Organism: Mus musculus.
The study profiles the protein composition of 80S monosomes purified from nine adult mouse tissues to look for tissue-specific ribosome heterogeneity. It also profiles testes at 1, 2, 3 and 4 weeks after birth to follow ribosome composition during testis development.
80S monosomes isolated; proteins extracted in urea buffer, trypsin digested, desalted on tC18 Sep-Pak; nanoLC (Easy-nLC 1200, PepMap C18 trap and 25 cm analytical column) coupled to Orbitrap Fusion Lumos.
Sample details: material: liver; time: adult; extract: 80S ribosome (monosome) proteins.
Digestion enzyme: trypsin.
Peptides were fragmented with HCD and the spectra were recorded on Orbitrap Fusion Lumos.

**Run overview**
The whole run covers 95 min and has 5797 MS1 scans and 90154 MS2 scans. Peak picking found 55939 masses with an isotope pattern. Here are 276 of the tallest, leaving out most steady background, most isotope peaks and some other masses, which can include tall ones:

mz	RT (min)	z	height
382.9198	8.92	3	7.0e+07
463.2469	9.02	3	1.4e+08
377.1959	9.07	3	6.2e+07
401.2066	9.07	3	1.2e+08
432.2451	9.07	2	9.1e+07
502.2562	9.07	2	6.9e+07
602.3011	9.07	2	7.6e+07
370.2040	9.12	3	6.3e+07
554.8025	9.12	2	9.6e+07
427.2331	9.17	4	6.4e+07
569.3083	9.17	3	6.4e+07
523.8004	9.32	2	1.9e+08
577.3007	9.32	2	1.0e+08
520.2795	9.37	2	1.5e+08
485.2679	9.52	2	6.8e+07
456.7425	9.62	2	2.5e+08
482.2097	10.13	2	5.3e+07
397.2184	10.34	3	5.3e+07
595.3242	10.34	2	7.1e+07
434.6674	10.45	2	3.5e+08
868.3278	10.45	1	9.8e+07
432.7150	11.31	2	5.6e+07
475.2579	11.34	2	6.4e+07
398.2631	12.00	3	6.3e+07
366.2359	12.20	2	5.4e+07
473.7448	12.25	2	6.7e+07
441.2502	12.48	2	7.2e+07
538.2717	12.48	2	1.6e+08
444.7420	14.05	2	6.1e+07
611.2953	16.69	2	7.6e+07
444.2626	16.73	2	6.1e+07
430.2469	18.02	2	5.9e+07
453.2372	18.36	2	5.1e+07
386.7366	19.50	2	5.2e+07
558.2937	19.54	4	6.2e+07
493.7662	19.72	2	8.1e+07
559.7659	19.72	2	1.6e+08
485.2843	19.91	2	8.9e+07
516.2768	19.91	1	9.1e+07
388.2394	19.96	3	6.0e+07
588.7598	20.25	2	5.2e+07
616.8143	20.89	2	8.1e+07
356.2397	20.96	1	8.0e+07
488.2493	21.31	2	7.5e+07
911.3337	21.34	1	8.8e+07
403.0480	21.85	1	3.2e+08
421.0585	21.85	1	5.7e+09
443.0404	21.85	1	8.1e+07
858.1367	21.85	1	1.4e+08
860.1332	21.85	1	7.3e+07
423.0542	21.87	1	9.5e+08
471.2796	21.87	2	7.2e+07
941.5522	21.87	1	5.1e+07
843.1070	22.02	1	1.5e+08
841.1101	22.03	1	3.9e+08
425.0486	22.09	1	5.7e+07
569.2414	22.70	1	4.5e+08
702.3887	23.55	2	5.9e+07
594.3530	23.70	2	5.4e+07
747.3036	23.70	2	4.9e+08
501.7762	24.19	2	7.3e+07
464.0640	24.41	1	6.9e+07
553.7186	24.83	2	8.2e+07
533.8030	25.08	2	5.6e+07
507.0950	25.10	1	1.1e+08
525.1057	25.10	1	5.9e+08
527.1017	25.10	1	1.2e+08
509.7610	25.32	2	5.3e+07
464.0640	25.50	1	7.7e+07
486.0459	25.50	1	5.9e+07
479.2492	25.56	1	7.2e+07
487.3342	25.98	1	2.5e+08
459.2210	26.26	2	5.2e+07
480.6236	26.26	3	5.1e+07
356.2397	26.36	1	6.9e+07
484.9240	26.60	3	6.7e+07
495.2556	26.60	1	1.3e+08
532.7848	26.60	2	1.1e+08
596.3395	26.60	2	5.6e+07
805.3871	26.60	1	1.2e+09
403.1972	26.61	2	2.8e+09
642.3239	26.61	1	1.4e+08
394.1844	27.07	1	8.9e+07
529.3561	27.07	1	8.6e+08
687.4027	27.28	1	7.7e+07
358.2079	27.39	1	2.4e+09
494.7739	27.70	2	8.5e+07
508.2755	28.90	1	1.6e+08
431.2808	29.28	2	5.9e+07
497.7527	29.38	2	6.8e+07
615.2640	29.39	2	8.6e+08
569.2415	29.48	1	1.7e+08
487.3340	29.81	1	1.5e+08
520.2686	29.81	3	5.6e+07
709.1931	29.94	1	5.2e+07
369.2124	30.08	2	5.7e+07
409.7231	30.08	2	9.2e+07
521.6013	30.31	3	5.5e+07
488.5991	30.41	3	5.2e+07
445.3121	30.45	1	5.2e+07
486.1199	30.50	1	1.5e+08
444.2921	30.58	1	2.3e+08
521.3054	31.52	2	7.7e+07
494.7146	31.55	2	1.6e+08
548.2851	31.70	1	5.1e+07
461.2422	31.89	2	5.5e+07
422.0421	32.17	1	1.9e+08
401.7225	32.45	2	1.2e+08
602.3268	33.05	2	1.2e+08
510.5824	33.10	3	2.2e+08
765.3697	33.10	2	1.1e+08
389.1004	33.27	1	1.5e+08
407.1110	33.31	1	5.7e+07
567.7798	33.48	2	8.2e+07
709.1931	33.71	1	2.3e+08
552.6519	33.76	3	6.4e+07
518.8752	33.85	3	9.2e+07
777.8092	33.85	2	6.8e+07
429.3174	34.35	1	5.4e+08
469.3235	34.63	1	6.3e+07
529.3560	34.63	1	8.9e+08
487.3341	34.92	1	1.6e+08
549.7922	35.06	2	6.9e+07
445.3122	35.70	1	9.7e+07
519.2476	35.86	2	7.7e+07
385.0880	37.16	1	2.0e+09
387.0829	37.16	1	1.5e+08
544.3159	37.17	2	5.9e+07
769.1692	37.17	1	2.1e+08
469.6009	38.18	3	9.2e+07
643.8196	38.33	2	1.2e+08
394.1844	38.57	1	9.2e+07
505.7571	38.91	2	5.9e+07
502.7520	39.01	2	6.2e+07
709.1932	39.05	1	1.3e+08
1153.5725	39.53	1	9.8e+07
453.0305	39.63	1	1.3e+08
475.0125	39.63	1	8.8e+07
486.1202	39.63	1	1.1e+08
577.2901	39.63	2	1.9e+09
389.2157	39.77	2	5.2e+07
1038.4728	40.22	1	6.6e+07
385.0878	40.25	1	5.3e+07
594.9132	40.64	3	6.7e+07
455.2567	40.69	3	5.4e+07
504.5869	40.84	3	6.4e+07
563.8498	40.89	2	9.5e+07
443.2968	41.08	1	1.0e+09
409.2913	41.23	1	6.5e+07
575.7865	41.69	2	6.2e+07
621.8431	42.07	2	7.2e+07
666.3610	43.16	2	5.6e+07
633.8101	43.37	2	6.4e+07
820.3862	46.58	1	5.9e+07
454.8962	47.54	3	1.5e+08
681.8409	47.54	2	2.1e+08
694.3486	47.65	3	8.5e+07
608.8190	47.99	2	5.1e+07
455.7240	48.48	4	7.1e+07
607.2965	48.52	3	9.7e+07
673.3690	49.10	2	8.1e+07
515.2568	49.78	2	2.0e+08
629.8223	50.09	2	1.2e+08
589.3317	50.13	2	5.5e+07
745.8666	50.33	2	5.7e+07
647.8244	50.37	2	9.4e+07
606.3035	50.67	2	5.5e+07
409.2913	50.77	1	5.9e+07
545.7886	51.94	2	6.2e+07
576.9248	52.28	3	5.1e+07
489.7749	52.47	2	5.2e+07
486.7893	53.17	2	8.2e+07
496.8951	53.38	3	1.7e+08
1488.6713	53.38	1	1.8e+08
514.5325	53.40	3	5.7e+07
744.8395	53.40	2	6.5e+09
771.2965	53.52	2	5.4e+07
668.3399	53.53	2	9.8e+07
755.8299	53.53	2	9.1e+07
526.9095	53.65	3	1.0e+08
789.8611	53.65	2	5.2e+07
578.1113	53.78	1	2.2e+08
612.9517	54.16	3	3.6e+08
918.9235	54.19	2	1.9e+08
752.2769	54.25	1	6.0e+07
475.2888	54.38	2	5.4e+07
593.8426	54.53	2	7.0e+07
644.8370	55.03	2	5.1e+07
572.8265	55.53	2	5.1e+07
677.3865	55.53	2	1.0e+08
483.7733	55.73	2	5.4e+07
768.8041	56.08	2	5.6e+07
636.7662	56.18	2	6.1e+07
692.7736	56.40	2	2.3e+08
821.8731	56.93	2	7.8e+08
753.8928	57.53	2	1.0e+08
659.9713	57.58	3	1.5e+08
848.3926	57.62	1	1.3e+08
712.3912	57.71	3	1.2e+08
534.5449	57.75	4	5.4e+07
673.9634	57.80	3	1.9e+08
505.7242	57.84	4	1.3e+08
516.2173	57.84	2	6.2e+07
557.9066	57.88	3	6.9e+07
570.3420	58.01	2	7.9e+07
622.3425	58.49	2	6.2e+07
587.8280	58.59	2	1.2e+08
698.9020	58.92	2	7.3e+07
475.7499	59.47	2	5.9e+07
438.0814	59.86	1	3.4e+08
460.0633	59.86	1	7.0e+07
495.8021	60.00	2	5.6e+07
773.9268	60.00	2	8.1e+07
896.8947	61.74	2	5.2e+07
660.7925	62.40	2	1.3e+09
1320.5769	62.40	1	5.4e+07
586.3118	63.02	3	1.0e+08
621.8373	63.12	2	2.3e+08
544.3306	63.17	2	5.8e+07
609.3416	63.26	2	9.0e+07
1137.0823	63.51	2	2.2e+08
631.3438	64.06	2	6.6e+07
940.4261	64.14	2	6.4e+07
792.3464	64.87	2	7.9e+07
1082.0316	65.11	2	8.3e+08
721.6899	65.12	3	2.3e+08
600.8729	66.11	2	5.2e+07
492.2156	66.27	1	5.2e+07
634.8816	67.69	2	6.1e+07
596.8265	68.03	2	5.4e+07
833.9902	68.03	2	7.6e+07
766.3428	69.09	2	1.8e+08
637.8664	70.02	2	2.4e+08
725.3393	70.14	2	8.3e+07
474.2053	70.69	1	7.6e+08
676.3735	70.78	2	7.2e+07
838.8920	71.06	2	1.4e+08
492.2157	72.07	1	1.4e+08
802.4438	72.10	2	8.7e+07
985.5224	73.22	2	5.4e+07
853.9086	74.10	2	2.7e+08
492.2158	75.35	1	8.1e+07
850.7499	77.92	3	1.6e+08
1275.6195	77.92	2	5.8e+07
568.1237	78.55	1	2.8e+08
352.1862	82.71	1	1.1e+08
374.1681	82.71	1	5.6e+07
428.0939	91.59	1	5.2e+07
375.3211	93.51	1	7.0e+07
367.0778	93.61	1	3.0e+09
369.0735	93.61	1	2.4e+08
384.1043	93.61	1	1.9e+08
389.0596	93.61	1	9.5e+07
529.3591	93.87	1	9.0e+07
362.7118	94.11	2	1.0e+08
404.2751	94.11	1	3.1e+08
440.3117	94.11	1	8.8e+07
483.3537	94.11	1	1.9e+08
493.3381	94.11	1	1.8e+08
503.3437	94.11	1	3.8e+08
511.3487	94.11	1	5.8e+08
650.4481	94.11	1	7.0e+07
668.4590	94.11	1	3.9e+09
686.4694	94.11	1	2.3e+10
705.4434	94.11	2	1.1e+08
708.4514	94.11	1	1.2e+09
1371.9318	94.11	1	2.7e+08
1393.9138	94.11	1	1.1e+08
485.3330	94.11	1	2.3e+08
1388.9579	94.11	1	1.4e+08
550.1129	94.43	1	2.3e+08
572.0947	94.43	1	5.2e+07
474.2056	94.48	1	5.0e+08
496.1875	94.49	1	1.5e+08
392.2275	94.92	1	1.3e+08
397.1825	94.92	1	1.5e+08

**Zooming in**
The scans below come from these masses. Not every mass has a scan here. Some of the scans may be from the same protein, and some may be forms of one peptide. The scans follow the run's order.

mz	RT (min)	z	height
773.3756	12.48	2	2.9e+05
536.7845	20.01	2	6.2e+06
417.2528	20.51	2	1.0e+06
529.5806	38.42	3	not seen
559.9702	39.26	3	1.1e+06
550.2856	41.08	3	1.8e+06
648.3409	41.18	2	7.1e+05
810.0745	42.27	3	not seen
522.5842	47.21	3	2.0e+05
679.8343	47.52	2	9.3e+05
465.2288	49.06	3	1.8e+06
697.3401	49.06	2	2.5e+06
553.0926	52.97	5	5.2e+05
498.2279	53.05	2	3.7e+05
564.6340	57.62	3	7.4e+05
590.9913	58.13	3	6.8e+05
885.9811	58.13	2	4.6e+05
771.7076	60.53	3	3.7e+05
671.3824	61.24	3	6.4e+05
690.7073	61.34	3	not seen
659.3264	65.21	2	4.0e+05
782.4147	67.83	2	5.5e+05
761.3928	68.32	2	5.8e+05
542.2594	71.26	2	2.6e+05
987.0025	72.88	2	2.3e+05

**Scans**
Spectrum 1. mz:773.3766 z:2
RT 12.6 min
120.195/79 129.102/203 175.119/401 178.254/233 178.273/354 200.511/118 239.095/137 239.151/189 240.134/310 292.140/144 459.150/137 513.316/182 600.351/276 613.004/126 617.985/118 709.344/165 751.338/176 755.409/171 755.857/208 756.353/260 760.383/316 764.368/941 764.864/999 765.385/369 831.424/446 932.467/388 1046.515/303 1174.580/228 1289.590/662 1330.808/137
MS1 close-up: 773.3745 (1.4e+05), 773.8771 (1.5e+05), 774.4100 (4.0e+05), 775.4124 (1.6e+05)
What it could be:
#1 QKDQNTAC[Carbamidomethyl]SPLQR (99%)
Source protein: Dihydropyrimidine dehydrogenase [NADP(+)] (Dpyd, Q8CHR6)
Ion assignments: 175.12: y1+ | 239.15: b2-H2O+ | 240.13: b2-NH3+ | 513.32: y4+ | 600.35: y5+ | 709.34: y12++ | 760.38: y6+ | 764.37: precursor-H2O++ | 764.86: precursor-NH3++ | 831.42: y7+ | 932.47: y8+ | 1046.52: y9+ | 1174.58: y10+ | 1289.59: y11+

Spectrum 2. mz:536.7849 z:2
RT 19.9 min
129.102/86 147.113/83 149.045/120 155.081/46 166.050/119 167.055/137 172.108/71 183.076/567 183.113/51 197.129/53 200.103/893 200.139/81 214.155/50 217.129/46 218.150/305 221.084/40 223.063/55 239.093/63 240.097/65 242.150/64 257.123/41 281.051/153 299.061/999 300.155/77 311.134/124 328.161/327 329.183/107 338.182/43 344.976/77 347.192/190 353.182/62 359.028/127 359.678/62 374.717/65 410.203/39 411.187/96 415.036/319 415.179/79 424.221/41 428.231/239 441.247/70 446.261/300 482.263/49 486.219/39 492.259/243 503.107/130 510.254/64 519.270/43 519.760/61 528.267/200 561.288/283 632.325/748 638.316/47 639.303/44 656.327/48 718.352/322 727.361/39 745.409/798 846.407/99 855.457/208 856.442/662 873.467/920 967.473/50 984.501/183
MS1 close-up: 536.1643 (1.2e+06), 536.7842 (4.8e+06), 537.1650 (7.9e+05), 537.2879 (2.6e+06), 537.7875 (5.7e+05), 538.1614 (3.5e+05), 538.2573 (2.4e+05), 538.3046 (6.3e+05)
What it could be:
#1 AQQLADVEAK (99%)
Source protein: Major vault protein (Mvp, Q9EQK5)
Ion assignments: 129.10: y1-H2O+ | 147.11: y1+ | 172.11: a2+ | 183.08: b2-NH3+ | 200.10: b2+ | 200.14: y2-H2O+ | 214.16: internal-QL-CO | 218.15: y2+ | 242.15: internal-QL | 257.12: internal-QQ | 300.16: internal-LAD | 311.13: b3-NH3+ | 328.16: b3+ | 329.18: y3-H2O+ | 347.19: y3+ | 415.18: internal-ADVE | 424.22: b4-NH3+ | 428.23: y8-H2O++ | 441.25: b4+ | 446.26: y4+ | 492.26: y9-H2O++ | 528.27: precursor-NH3++ | 561.29: y5+ | 632.33: y6+ | 745.41: y7+ | 855.46: y8-H2O+ | 856.44: y8-NH3+ | 873.47: y8+ | 984.50: y9-NH3+

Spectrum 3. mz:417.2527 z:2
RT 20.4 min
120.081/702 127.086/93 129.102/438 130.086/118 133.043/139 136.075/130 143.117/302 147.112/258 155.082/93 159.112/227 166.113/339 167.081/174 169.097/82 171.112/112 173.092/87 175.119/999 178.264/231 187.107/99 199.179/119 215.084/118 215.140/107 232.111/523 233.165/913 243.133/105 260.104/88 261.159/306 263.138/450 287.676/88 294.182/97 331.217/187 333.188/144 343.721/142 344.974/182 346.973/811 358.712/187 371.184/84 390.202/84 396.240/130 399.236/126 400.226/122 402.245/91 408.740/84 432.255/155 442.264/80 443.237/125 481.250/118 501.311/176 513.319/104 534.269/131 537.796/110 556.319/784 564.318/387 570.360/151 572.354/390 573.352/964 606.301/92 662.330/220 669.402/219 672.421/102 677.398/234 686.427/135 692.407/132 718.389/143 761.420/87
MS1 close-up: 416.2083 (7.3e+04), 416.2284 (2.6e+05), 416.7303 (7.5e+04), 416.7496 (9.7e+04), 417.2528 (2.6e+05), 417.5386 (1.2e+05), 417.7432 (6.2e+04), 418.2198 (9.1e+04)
What it could be: no reliable match

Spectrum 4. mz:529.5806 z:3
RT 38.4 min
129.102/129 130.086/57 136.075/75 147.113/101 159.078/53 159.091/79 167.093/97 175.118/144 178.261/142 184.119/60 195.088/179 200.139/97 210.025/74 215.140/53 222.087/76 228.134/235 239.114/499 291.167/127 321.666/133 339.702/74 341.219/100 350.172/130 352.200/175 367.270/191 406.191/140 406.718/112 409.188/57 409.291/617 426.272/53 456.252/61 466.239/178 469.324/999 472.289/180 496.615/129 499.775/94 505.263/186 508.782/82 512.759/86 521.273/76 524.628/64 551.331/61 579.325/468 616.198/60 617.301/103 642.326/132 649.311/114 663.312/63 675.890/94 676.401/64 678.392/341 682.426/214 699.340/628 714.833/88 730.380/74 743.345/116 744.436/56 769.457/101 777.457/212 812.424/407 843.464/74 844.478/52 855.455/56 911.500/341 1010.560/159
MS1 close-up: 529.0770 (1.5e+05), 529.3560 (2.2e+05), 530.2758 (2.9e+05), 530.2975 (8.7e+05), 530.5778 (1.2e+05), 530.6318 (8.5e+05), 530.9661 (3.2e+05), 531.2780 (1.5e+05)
What it could be:
#1 TGMC[Carbamidomethyl]AC[Carbamidomethyl]HSPLPSIR (90%)
Source protein: Dihydropyrimidine dehydrogenase [NADP(+)] (Dpyd, Q8CHR6)
Ion assignments: 159.08: b2+ | 175.12: y1+ | 228.13: y4-NH3++ | 472.29: y4+ | 649.31: y11++ | 682.43: y6+ | 714.83: y12++ | 743.35: y13++ | 769.46: y7+

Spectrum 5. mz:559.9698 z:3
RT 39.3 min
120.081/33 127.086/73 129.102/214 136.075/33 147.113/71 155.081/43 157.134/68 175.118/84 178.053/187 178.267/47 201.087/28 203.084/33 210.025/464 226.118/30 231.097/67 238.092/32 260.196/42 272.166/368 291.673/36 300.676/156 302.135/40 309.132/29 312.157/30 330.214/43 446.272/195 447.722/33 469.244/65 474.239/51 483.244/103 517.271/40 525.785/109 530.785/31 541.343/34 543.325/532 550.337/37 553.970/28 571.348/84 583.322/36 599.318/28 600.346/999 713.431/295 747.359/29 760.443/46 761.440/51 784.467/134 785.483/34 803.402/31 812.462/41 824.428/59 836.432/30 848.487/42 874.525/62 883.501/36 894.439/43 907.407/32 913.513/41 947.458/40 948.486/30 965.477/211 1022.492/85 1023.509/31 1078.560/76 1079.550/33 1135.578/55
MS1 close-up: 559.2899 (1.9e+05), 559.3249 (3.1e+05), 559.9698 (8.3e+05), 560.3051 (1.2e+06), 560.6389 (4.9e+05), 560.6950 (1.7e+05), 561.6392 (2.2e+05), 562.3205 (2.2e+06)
What it could be:
#1 KFKEMTEALGPGTIR (99%)
Source protein: Major vault protein (Mvp, Q9EQK5)
Ion assignments: 120.08: Imm-F | 127.09: internal-GP-CO | 155.08: internal-GP | 175.12: y1+ | 201.09: internal-EA | 231.10: internal-TE | 272.17: y5++ | 291.67: y6-H2O++ | 300.68: y6++ | 302.14: internal-TEA | 446.27: y4+ | 447.72: b7++ | 474.24: b8-H2O++ | 483.24: b8++ | 517.27: y14+++ | 530.79: b9-H2O++ | 543.33: y5+ | 553.97: precursor-H2O+++ | 583.32: y6-NH3+ | 600.35: y6+ | 713.43: y7+ | 784.47: y8+ | 894.44: b7+ | 913.51: y9+ | 947.46: b8-H2O+ | 965.48: b8+ | 1078.56: b9+ | 1135.58: b10+

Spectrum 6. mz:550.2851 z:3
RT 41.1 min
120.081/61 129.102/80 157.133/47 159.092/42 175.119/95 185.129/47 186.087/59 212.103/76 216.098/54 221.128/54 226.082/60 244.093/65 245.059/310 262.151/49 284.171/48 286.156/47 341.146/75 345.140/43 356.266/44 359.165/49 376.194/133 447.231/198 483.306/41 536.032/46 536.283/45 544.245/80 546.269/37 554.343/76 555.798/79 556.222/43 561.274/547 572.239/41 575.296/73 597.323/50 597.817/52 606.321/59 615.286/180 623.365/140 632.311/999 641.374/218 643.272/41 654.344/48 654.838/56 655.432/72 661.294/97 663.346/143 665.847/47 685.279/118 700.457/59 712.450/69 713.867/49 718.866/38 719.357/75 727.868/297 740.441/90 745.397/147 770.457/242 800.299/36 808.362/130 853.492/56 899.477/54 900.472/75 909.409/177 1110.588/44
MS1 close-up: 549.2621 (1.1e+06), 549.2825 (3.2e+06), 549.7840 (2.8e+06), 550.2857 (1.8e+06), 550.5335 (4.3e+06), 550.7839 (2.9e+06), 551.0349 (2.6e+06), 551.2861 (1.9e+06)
What it could be:
#1 VRGAVASVTFDDFHK (99%)
Source protein: Major vault protein (Mvp, Q9EQK5)
Ion assignments: 120.08: b2-NH3++ | 129.10: y1-H2O+ | 284.17: y2+ | 483.31: b5+ | 546.27: y4+ | 554.34: b6+ | 623.37: b7-H2O+ | 641.37: b7+ | 661.29: y5+ | 712.45: a8+ | 740.44: b8+ | 808.36: y6+ | 909.41: y7+

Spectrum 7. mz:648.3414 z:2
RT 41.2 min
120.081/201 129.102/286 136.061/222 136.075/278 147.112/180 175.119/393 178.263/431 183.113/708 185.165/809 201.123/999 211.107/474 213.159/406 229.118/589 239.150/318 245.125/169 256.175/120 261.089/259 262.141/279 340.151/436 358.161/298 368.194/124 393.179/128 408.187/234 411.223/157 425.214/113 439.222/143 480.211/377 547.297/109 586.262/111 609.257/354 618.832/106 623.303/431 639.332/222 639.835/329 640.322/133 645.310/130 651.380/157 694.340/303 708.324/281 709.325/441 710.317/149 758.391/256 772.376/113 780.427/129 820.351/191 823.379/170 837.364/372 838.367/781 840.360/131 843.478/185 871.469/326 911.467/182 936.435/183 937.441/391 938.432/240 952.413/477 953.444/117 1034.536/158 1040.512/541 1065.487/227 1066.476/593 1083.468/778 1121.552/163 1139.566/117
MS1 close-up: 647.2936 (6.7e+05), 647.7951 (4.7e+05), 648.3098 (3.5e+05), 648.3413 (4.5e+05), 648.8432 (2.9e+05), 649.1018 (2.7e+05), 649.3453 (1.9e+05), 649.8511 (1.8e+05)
What it could be:
#1 VREMELIYSR (99%)
Source protein: Major vault protein (Mvp, Q9EQK5)
Ion assignments: 136.08: Imm-Y | 175.12: y1+ | 239.15: b2-NH3+ | 245.13: y2-NH3+ | 256.18: b2+ | 368.19: b3-NH3+ | 408.19: y3-NH3+ | 425.21: y3+ | 639.33: precursor-H2O++ | 639.84: precursor-NH3++ | 645.31: b5+ | 651.38: y5+ | 758.39: b6+ | 780.43: y6+ | 843.48: a7+ | 871.47: b7+ | 911.47: y7+ | 1034.54: b8+ | 1040.51: y8+ | 1121.55: b9+
Likely co-fragmented peptide: EVEVEVESMDK, 2+, precursor 647.30. Ions: 147.11: y1+ | 229.12: b2+ | 262.14: y2+ | 358.16: b3+ | 393.18: y3+ | 480.21: y4+ | 609.26: y5+ | 708.32: y6+ | 837.36: y7+ | 936.44: y8+

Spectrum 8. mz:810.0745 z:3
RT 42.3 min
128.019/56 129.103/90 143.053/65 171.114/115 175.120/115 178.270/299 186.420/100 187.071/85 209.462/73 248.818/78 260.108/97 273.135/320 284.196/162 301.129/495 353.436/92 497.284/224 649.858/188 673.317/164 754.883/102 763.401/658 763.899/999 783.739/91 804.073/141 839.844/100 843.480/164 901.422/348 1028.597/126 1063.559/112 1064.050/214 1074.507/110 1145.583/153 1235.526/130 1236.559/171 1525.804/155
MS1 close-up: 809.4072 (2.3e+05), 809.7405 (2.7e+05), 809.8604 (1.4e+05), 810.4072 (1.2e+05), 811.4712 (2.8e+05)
What it could be:
#1 HYC[Carbamidomethyl]VILDPMGPDGKNQLGQKR as its M+2 isotope (90%)
Source protein: Major vault protein (Mvp, Q9EQK5)
Ion assignments: 171.11: internal-LG | 175.12: y1+ | 260.11: internal-C[Carbamidomethyl]V | 273.14: a2+ | 301.13: b2+ | 673.32: b5+ | 754.88: y14-NH3++ | 763.40: y14++ | 763.90: y14++ isotope | 843.48: y7+ | 901.42: b7+ | 1028.60: y9+ | 1063.56: y19++ | 1525.80: y14+

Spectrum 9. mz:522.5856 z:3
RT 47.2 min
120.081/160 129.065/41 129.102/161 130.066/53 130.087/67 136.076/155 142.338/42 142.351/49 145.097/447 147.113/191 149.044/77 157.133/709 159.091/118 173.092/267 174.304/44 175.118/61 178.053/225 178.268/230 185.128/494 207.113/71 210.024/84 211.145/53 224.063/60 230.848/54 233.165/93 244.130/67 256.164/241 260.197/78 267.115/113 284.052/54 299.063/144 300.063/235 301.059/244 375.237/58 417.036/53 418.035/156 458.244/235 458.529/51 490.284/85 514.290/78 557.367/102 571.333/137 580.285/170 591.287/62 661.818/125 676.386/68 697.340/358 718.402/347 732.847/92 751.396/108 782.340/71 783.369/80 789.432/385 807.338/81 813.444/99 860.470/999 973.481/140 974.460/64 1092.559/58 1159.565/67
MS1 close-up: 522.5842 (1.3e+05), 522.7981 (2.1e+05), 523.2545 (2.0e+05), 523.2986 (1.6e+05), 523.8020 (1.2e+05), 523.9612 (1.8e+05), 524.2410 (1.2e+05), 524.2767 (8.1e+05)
What it could be:
#1 TAAYWC[Carbamidomethyl]HSVTELK (99%)
Source protein: Dihydropyrimidine dehydrogenase [NADP(+)] (Dpyd, Q8CHR6)
Ion assignments: 129.10: y1-H2O+ | 130.09: y1-NH3+ | 136.08: Imm-Y | 145.10: a2+ | 147.11: y1+ | 159.09: Imm-W | 173.09: b2+ | 244.13: b3+ | 260.20: y2+ | 490.28: y4+ | 580.29: y9++ | 661.82: y10++ | 676.39: y6+ | 697.34: y11++ | 732.85: y12++ | 813.44: y7+ | 973.48: y8+ | 1159.57: y9+

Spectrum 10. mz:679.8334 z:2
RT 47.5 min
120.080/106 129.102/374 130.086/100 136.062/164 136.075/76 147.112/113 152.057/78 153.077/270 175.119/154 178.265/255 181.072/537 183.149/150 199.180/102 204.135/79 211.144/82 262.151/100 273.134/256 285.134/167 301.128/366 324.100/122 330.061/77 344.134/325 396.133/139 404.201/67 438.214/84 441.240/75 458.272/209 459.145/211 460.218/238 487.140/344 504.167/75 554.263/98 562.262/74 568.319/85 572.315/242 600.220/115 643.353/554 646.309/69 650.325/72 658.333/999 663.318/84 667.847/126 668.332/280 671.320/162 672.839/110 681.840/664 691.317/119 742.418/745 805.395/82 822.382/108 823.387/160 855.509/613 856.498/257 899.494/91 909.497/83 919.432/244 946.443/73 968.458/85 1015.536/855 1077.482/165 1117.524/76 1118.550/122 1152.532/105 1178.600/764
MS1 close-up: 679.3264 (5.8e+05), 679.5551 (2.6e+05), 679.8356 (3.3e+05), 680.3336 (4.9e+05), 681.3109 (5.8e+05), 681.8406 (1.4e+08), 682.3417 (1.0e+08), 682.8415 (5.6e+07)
What it could be:
#1 [Carbamyl]-HYC[Carbamidomethyl]IVANPVSR (90%)
Source protein: Major vault protein (Mvp, Q9EQK5)
Ion assignments: 136.08: Imm-Y | 153.08: a1+ | 175.12: y1+ | 181.07: b1+ | 262.15: y2+ | 324.10: internal-YC[Carbamidomethyl] | 344.13: b2+ | 458.27: y4+ | 504.17: b3+ | 572.32: y5+ | 643.35: y6+ | 671.32: precursor-NH3++ | 742.42: y7+ | 855.51: y8+ | 1015.54: y9+ | 1178.60: y10+

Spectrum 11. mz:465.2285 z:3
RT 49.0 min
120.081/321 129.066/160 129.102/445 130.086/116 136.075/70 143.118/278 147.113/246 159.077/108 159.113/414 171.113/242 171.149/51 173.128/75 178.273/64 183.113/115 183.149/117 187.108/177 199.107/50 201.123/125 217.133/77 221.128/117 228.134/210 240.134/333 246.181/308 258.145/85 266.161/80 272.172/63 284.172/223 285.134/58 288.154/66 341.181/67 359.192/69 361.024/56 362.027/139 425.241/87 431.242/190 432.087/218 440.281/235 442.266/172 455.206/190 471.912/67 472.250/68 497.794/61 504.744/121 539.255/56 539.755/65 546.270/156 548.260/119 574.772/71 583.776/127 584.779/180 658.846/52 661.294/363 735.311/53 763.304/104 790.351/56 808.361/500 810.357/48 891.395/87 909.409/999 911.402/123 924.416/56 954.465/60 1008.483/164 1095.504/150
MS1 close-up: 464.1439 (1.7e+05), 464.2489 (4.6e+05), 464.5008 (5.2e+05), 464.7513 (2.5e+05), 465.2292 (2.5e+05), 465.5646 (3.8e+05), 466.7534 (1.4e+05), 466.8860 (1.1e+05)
Relative to scan 6, the neutral mass is about 255.17 Da lighter. Shared peaks include scan 6's y2+, y4+, y5+, y6+ and y7+. Moved by the same mass: that scan's b5+ to 228.13 (b3+ here).
What it could be:
#1 GAVASVTFDDFHK (99%)
Source protein: Major vault protein (Mvp, Q9EQK5)
Ion assignments: 120.08: Imm-F | 129.07: b2+ | 129.10: y1-H2O+ | 130.09: y1-NH3+ | 143.12: internal-AV-CO | 147.11: y1+ | 159.08: internal-AS | 159.11: internal-SV-CO | 171.11: internal-AV | 173.13: internal-VT-CO | 183.11: internal-VT-H2O | 187.11: internal-SV | 201.12: internal-VT | 228.13: b3+ | 240.13: internal-VAS-H2O | 258.15: internal-VAS | 266.16: y2-H2O+ | 284.17: y2+ | 285.13: internal-FH | 288.15: internal-SVT | 359.19: internal-ASVT | 431.24: y3+ | 455.21: y7++ | 504.74: y8++ | 539.26: y9-H2O++ | 539.76: y9-H2O++ isotope | 546.27: y4+ | 548.26: y9++ | 574.77: y10-H2O++ | 583.78: y10++ | 661.29: y5+ | 790.35: y6-H2O+ | 808.36: y6+ | 891.40: y7-H2O+ | 909.41: y7+ | 1008.48: y8+ | 1095.50: y9+

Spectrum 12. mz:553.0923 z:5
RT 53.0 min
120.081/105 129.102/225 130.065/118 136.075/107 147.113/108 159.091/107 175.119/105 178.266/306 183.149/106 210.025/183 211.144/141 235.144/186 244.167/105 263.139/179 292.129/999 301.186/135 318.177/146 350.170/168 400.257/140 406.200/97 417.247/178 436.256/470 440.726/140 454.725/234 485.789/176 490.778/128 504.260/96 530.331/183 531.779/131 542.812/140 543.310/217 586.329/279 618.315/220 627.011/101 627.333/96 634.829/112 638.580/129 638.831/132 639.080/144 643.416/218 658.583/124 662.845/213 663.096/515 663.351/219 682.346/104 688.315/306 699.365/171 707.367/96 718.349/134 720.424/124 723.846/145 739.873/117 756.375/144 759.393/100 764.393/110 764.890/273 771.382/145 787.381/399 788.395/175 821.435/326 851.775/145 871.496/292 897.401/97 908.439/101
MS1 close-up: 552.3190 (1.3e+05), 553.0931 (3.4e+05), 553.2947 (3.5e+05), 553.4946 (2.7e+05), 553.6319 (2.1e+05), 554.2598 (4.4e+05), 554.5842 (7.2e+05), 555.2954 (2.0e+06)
What it could be:
#1 IPPYHYIHVLDQNSNVSRVEVGPK (98%)
Source protein: Major vault protein (Mvp, Q9EQK5)
Ion assignments: 129.10: y1-H2O+ | 136.08: Imm-Y | 147.11: y1+ | 183.15: a2+ | 211.14: b2+ | 244.17: y2+ | 301.19: y3+ | 400.26: y4+ | 436.26: y8++ | 485.79: y9++ | 542.81: y10++ | 586.33: y11++ | 634.83: y12-NH3++ | 707.37: y13++ | 756.38: y14-NH3++ | 764.39: y20+++ | 764.89: y14++ | 771.38: b6+ | 787.38: b13-NH3++ | 821.44: y15++ | 871.50: y8+

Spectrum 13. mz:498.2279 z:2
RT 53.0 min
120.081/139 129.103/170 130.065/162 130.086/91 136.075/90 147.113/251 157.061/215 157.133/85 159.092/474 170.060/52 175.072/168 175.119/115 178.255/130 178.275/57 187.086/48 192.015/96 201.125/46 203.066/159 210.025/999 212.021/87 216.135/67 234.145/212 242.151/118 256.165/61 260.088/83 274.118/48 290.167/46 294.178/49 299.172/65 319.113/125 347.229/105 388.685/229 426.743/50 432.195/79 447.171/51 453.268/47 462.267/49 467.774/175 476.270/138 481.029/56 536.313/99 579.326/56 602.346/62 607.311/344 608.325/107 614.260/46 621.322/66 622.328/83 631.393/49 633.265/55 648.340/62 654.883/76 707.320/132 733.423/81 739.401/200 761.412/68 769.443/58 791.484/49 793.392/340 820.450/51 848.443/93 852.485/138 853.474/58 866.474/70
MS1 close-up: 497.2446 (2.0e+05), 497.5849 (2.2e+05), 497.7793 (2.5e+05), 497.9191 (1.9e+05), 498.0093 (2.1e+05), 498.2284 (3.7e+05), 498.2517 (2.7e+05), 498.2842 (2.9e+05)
What it could be:
#1 SDWMELSK (99%)
Source protein: Dihydropyrimidine dehydrogenase [NADP(+)] (Dpyd, Q8CHR6)
Ion assignments: 129.10: y1-H2O+ | 130.09: y1-NH3+ | 147.11: y1+ | 159.09: Imm-W | 175.07: a2+ | 203.07: b2+ | 216.14: y2-H2O+ | 234.15: y2+ | 347.23: y3+ | 388.69: y6-NH3++ | 447.17: internal-WME | 476.27: y4+ | 607.31: y5+ | 793.39: y6+

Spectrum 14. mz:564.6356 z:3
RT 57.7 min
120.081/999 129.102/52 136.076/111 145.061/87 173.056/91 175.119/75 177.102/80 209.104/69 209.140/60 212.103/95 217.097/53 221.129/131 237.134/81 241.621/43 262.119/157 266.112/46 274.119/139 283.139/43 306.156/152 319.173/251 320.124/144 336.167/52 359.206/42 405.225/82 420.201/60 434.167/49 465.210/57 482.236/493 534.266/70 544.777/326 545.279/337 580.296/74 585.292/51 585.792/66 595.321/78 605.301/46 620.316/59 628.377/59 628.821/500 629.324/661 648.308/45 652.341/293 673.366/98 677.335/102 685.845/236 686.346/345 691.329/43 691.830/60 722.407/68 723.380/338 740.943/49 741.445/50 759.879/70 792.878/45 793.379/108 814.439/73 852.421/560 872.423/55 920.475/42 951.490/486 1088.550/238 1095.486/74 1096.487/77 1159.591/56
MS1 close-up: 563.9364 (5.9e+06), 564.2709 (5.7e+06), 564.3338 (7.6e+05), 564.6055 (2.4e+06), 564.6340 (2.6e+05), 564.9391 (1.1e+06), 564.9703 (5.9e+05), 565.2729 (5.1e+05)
What it could be:
#1 TFSLDKDIVTNVSPR (90%)
Source protein: Dihydropyrimidine dehydrogenase [NADP(+)] (Dpyd, Q8CHR6)
Ion assignments: 120.08: Imm-F | 175.12: y1+ | 221.13: a2+ | 359.21: y3+ | 673.37: y6+ | 722.41: y13++ | 920.48: b8+
Likely co-fragmented peptide: DGFNPAHVEAGLYGSR, 3+, precursor 563.94. Ions: 173.06: b2+ | 319.17: y3+ | 320.12: b3+ | 434.17: b4+ | 482.24: y4+ | 595.32: y5+ | 652.34: y6+ | 723.38: y7+ | 852.42: y8+ | 951.49: y9+ | 1088.55: y10+ | 1095.49: b11+ | 1159.59: y11+

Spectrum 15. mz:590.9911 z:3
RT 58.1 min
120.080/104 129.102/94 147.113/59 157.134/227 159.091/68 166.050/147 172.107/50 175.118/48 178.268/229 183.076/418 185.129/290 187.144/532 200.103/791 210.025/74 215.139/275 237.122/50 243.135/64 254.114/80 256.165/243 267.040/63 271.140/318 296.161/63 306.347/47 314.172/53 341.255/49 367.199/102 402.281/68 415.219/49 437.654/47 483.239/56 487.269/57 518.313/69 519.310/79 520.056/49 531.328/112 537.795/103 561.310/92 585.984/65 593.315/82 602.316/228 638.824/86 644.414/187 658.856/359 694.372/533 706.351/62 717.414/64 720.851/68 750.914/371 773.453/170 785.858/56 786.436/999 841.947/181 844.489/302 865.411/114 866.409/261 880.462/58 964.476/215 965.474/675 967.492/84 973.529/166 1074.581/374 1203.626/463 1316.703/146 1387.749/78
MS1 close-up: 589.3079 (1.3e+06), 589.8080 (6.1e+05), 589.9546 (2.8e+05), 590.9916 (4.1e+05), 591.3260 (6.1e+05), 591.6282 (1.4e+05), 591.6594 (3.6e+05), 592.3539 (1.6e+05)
What it could be:
#1 AQALAIETEAELERVK (99%)
Source protein: Major vault protein (Mvp, Q9EQK5)
Ion assignments: 129.10: y1-H2O+ | 147.11: y1+ | 157.13: internal-AL-CO | 172.11: a2+ | 183.08: b2-NH3+ | 185.13: internal-AL | 200.10: b2+ | 215.14: internal-IE-CO | 243.14: internal-IE | 254.11: b3-NH3+ | 256.17: internal-ALA | 271.14: b3+ | 296.16: internal-AIE-H2O | 314.17: internal-AIE | 367.20: b4-NH3+ | 402.28: y3+ | 415.22: internal-AIET | 487.27: y8++ | 531.33: y4+ | 537.80: y9++ | 593.32: y10-H2O++ | 602.32: y10++ | 644.41: y5+ | 658.86: y11++ | 694.37: y12++ | 750.91: y13++ | 773.45: y6+ | 786.44: y14++ | 841.95: y15-NH3++ | 844.49: y7+ | 973.53: y8+ | 1074.58: y9+ | 1203.63: y10+ | 1316.70: y11+ | 1387.75: y12+

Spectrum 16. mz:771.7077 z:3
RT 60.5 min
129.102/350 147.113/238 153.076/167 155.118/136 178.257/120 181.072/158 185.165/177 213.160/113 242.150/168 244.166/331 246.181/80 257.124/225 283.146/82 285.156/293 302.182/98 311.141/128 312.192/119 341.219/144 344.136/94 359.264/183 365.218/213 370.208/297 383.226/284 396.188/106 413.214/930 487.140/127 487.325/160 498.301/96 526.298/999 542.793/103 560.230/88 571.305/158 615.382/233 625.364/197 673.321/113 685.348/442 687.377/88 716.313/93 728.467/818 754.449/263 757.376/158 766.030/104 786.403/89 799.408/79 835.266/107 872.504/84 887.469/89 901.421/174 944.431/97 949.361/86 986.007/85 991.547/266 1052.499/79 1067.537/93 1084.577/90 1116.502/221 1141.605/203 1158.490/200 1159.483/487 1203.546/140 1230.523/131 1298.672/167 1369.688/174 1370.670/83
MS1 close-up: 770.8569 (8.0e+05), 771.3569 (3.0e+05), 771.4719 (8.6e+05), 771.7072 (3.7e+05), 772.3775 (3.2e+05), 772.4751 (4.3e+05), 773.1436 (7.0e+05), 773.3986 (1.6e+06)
What it could be:
#1 [Carbamyl]-HYC[Carbamidomethyl]VILDPMGPDGKNQLGQK (40%)
#2 something else (60%)
Source protein: Major vault protein (Mvp, Q9EQK5), if the peptide is right
Ion assignments: 129.10: y1-H2O+ | 147.11: y1+ | 153.08: a1+ | 181.07: b1+ | 344.14: b2+ | 542.79: y10++ | 571.31: y11++ | 685.35: y13++ | 687.38: y6+ | 716.31: b5+ | 766.03: precursor-NH3+++ | 799.41: y15++ | 872.50: y8+ | 944.43: b7+ | 1067.54: y10-NH3+ | 1084.58: y10+ | 1141.61: y11+ | 1369.69: y13+

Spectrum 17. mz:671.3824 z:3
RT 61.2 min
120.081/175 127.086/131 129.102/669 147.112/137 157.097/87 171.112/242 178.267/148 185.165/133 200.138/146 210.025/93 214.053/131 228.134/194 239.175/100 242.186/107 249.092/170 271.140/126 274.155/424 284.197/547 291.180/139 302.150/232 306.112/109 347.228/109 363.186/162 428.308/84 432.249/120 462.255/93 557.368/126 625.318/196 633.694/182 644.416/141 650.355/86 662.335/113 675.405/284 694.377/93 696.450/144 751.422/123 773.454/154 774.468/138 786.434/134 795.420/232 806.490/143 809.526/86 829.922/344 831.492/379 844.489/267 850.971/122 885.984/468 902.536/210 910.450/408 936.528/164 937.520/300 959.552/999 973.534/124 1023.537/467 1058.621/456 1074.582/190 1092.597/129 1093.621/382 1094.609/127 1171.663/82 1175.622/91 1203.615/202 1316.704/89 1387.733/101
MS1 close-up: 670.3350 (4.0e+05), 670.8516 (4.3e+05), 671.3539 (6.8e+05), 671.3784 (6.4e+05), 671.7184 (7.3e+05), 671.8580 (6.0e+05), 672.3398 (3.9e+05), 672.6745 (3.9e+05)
Relative to scan 15, the neutral mass is about 241.17 Da heavier. Recurring here: that scan's y7+, y8+, y9+, y10+, y11+, y12+, y12++ and y14++.
What it could be:
#1 LKAQALAIETEAELERVK (99%)
Source protein: Major vault protein (Mvp, Q9EQK5)
Ion assignments: 129.10: y1-H2O+ | 147.11: y1+ | 242.19: b2+ | 633.69: y17+++ | 644.42: y5+ | 694.38: y12++ | 696.45: b7+ | 773.45: y6+ | 786.43: y14++ | 809.53: b8+ | 844.49: y7+ | 885.98: y16++ | 973.53: y8+ | 1074.58: y9+ | 1203.62: y10+ | 1316.70: y11+ | 1387.73: y12+
Likely co-fragmented peptide: VAIVGAGVSGLASIK, 2+, precursor 671.41. Ions: 171.11: b2+ | 284.20: b3+ | 347.23: y3+ | 675.41: y7+ | 774.47: y8+ | 831.49: y9+ | 902.54: y10+ | 959.55: y11+ | 1058.62: y12+

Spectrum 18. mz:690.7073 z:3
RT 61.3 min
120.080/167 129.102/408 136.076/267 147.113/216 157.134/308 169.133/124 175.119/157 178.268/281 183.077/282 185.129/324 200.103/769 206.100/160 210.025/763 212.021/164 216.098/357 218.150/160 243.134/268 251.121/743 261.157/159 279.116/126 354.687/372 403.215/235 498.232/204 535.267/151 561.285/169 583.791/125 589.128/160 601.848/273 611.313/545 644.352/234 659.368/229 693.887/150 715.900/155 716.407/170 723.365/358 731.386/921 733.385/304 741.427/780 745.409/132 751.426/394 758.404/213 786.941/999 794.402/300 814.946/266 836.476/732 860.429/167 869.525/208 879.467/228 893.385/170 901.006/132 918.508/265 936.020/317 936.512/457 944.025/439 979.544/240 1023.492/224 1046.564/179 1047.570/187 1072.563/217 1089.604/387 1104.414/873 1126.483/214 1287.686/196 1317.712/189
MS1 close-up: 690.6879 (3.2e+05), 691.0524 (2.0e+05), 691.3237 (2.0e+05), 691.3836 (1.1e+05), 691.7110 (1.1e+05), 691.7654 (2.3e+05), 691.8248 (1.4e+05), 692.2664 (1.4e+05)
Against scan 2, this peptide measures about 997.54 Da heavier. Recurring here: that scan's b2+, y1+, y2+, y5+ and y7+.
What it could be:
#1 AQLELEVSKAQQLADVEAK (99%)
Source protein: Major vault protein (Mvp, Q9EQK5)
Ion assignments: 129.10: y1-H2O+ | 147.11: y1+ | 183.08: b2-NH3+ | 200.10: b2+ | 218.15: y2+ | 561.29: y5+ | 644.35: y12++ | 693.89: y13++ | 745.41: y7+ | 758.40: y14++ | 814.95: y15++ | 879.47: y16++ | 1072.56: y10+ | 1287.69: y12+
Likely co-fragmented peptide: ERPDLPPIQYEPVLC[Carbamidomethyl]SR, 3+, precursor 690.36. Ions: 175.12: y1+ | 498.23: b4+ | 535.27: y4+ | 611.31: b5+ | 731.39: y6+ | 860.43: y7+ | 918.51: b8+ | 1023.49: y8+ | 1046.56: b9+

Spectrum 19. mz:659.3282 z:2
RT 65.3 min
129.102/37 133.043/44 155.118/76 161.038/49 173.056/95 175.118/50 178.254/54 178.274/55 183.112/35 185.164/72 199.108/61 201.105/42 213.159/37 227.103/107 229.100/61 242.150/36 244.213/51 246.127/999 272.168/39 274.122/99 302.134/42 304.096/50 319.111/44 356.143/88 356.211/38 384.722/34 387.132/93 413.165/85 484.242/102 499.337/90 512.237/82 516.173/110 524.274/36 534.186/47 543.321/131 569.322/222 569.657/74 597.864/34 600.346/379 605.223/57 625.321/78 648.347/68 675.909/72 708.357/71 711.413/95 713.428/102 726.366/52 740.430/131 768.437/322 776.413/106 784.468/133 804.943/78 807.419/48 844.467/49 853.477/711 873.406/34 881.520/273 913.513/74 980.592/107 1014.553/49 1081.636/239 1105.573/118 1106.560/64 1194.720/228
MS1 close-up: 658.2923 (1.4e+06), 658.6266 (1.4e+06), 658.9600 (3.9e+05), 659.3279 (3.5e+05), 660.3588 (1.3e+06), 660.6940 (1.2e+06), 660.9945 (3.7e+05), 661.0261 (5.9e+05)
Against scan 5, this peptide measures about 360.25 Da lighter. Recurring here: scan 5's y1+, y5+, y6+, y7+, y8+ and y9+. Moved by the same mass: scan 5's b7+ to 534.19 (b4+ here), b8+ to 605.22 (b5+ here).
What it could be:
#1 [Carbamyl]-EMTEALGPGTIR (90%)
Source protein: Major vault protein (Mvp, Q9EQK5)
Ion assignments: 173.06: b1+ | 175.12: y1+ | 304.10: b2+ | 387.13: b3-H2O+ | 516.17: b4-H2O+ | 534.19: b4+ | 543.32: y5+ | 600.35: y6+ | 605.22: b5+ | 713.43: y7+ | 784.47: y8+ | 913.51: y9+ | 1014.55: y10+

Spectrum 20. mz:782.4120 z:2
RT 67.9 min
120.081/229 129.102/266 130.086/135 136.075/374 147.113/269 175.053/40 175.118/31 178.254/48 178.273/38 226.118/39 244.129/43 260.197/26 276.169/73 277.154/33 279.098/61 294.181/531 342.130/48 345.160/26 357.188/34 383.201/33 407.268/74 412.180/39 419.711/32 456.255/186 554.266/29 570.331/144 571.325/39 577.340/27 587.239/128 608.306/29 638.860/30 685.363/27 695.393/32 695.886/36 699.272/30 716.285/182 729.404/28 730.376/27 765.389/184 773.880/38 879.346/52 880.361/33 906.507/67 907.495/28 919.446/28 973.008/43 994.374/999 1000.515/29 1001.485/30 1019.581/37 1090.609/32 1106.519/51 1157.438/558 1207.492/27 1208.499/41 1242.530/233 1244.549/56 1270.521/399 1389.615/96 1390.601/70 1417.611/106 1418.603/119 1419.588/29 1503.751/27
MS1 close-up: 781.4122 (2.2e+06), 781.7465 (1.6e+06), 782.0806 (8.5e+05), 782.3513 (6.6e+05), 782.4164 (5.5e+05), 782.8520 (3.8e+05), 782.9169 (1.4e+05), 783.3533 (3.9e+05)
What it could be:
#1 [Carbamyl]-MLGEALSKNPGYIK (75%)
#2 something else (25%)
Source protein: Prohibitin-2 (Phb2, O35129), if the peptide is right
Ion assignments: 129.10: y1-H2O+ | 130.09: y1-NH3+ | 136.08: Imm-Y | 147.11: y1+ | 175.05: b1+ | 260.20: y2+ | 345.16: b3+ | 577.34: y5+ | 638.86: y12++ | 695.39: y13++ | 906.51: y8+ | 1019.58: y9+ | 1090.61: y10+

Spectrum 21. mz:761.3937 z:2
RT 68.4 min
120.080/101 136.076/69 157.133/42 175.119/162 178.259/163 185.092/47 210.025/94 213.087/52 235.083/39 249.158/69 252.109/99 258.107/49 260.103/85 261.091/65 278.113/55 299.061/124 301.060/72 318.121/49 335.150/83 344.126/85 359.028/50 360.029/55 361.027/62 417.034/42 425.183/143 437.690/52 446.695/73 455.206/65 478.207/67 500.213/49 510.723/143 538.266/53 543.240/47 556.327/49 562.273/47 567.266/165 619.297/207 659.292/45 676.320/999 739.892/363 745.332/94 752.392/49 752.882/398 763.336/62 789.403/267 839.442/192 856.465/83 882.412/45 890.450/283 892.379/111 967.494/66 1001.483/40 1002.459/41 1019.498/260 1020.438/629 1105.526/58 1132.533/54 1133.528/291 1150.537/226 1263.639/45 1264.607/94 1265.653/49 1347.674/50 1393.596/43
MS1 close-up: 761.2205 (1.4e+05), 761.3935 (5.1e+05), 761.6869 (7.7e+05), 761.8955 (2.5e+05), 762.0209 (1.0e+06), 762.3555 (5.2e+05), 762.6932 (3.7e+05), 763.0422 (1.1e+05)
What it could be:
#1 [Carbamyl]-SFFLQPGERLER (70%)
#2 something else (30%)
Source protein: Major vault protein (Mvp, Q9EQK5), if the peptide is right
Ion assignments: 120.08: Imm-F | 175.12: y1+ | 260.10: b2-H2O+ | 278.11: b2+ | 425.18: b3+ | 538.27: b4+ | 556.33: y4-NH3+ | 752.39: precursor-H2O++ | 752.88: precursor-NH3++ | 839.44: y7-NH3+ | 856.47: y7+ | 967.49: y8-NH3+ | 1347.67: b11+

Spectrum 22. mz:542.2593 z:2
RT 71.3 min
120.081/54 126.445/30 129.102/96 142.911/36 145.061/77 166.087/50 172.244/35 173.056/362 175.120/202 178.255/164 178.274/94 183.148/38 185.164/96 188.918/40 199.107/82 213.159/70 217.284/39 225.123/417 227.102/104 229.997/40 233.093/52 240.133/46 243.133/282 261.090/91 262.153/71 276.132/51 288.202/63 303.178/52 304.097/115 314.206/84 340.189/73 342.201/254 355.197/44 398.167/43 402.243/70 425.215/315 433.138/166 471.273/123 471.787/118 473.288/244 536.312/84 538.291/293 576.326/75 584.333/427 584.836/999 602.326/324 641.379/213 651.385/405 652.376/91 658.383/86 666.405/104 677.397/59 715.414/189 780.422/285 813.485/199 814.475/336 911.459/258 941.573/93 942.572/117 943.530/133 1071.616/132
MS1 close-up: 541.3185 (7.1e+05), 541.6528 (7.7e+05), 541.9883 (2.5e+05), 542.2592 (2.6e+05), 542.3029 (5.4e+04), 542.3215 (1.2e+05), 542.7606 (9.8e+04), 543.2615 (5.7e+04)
Relative to scan 7, the neutral mass is about 212.16 Da lighter. Shared peaks include that scan's y1+, y3+, y5+, y6+ and y7+. Shifted by that mass: that scan's b5+ to 433.14 (b3+ here).
What it could be:
#1 [Carbamyl]-EMELIYSR (90%)
Source protein: Major vault protein (Mvp, Q9EQK5)
Ion assignments: 145.06: a1+ | 173.06: b1+ | 175.12: y1+ | 262.15: y2+ | 304.10: b2+ | 425.22: y3+ | 433.14: b3+ | 538.29: y4+ | 651.39: y5+ | 780.42: y6+ | 911.46: y7+

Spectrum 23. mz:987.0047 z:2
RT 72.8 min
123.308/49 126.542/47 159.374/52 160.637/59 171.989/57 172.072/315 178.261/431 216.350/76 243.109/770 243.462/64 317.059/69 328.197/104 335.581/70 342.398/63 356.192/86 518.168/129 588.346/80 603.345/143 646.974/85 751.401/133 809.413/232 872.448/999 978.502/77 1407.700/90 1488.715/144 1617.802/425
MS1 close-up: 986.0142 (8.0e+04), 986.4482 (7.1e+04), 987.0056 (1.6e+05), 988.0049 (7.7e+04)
What it could be:
#1 [Carbamyl]-QAIPLDQNEGIYVQDVK (40%)
#2 something else (60%)
Source protein: Major vault protein (Mvp, Q9EQK5), if the peptide is right
Ion assignments: 172.07: b1+ | 243.11: b2+ | 328.20: a3+ | 356.19: b3+ | 588.35: y5+ | 751.40: y6+ | 809.41: b7+ | 978.50: precursor-NH3++ | 1407.70: y12+ | 1617.80: y14+

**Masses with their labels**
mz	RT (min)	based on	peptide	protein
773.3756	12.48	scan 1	QKDQNTAC[Carbamidomethyl]SPLQR	Dpyd
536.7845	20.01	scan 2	AQQLADVEAK	Mvp
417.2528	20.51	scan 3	unassigned	-
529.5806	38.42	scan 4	TGMC[Carbamidomethyl]AC[Carbamidomethyl]HSPLPSIR	Dpyd
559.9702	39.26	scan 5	KFKEMTEALGPGTIR	Mvp
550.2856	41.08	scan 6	VRGAVASVTFDDFHK	Mvp
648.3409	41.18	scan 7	VREMELIYSR	Mvp
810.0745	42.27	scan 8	HYC[Carbamidomethyl]VILDPMGPDGKNQLGQKR as its M+2 isotope	Mvp
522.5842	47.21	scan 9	TAAYWC[Carbamidomethyl]HSVTELK	Dpyd
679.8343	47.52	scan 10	[Carbamyl]-HYC[Carbamidomethyl]IVANPVSR	Mvp
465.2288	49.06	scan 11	GAVASVTFDDFHK	Mvp
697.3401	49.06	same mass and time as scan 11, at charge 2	GAVASVTFDDFHK	Mvp
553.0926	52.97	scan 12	IPPYHYIHVLDQNSNVSRVEVGPK	Mvp
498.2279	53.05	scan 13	SDWMELSK	Dpyd
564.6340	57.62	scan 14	TFSLDKDIVTNVSPR	Dpyd
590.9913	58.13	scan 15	AQALAIETEAELERVK	Mvp
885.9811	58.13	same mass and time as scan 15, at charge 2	AQALAIETEAELERVK	Mvp
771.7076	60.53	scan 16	[Carbamyl]-HYC[Carbamidomethyl]VILDPMGPDGKNQLGQK (only a guess)	Mvp, if the peptide is right
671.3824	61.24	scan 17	LKAQALAIETEAELERVK	Mvp
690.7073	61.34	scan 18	AQLELEVSKAQQLADVEAK	Mvp
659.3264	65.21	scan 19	[Carbamyl]-EMTEALGPGTIR	Mvp
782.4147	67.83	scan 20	[Carbamyl]-MLGEALSKNPGYIK (uncertain)	Phb2, if the peptide is right
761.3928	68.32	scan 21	[Carbamyl]-SFFLQPGERLER (uncertain)	Mvp, if the peptide is right
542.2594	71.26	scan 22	[Carbamyl]-EMELIYSR	Mvp
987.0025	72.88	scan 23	[Carbamyl]-QAIPLDQNEGIYVQDVK (only a guess)	Mvp, if the peptide is right

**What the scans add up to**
- Scans 1, 4, 9, 13 and 14: 5 peptides of Dihydropyrimidine dehydrogenase [NADP(+)] (Dpyd, Q8CHR6). These scans cover residues 319-332, 575-589, 617-629, 648-655 and 897-909 of its 1025 residues.
- Scans 2, 5, 6, 7, 8, 10, 11, 12, 15, 17, 18, 19 and 22: 13 peptides of Major vault protein (Mvp, Q9EQK5). These scans cover residues 10-33, 57-67, 280-300, 579-593, 746-763 and 765-808 of its 861 residues. Scans 16, 21 and 23 may belong here too.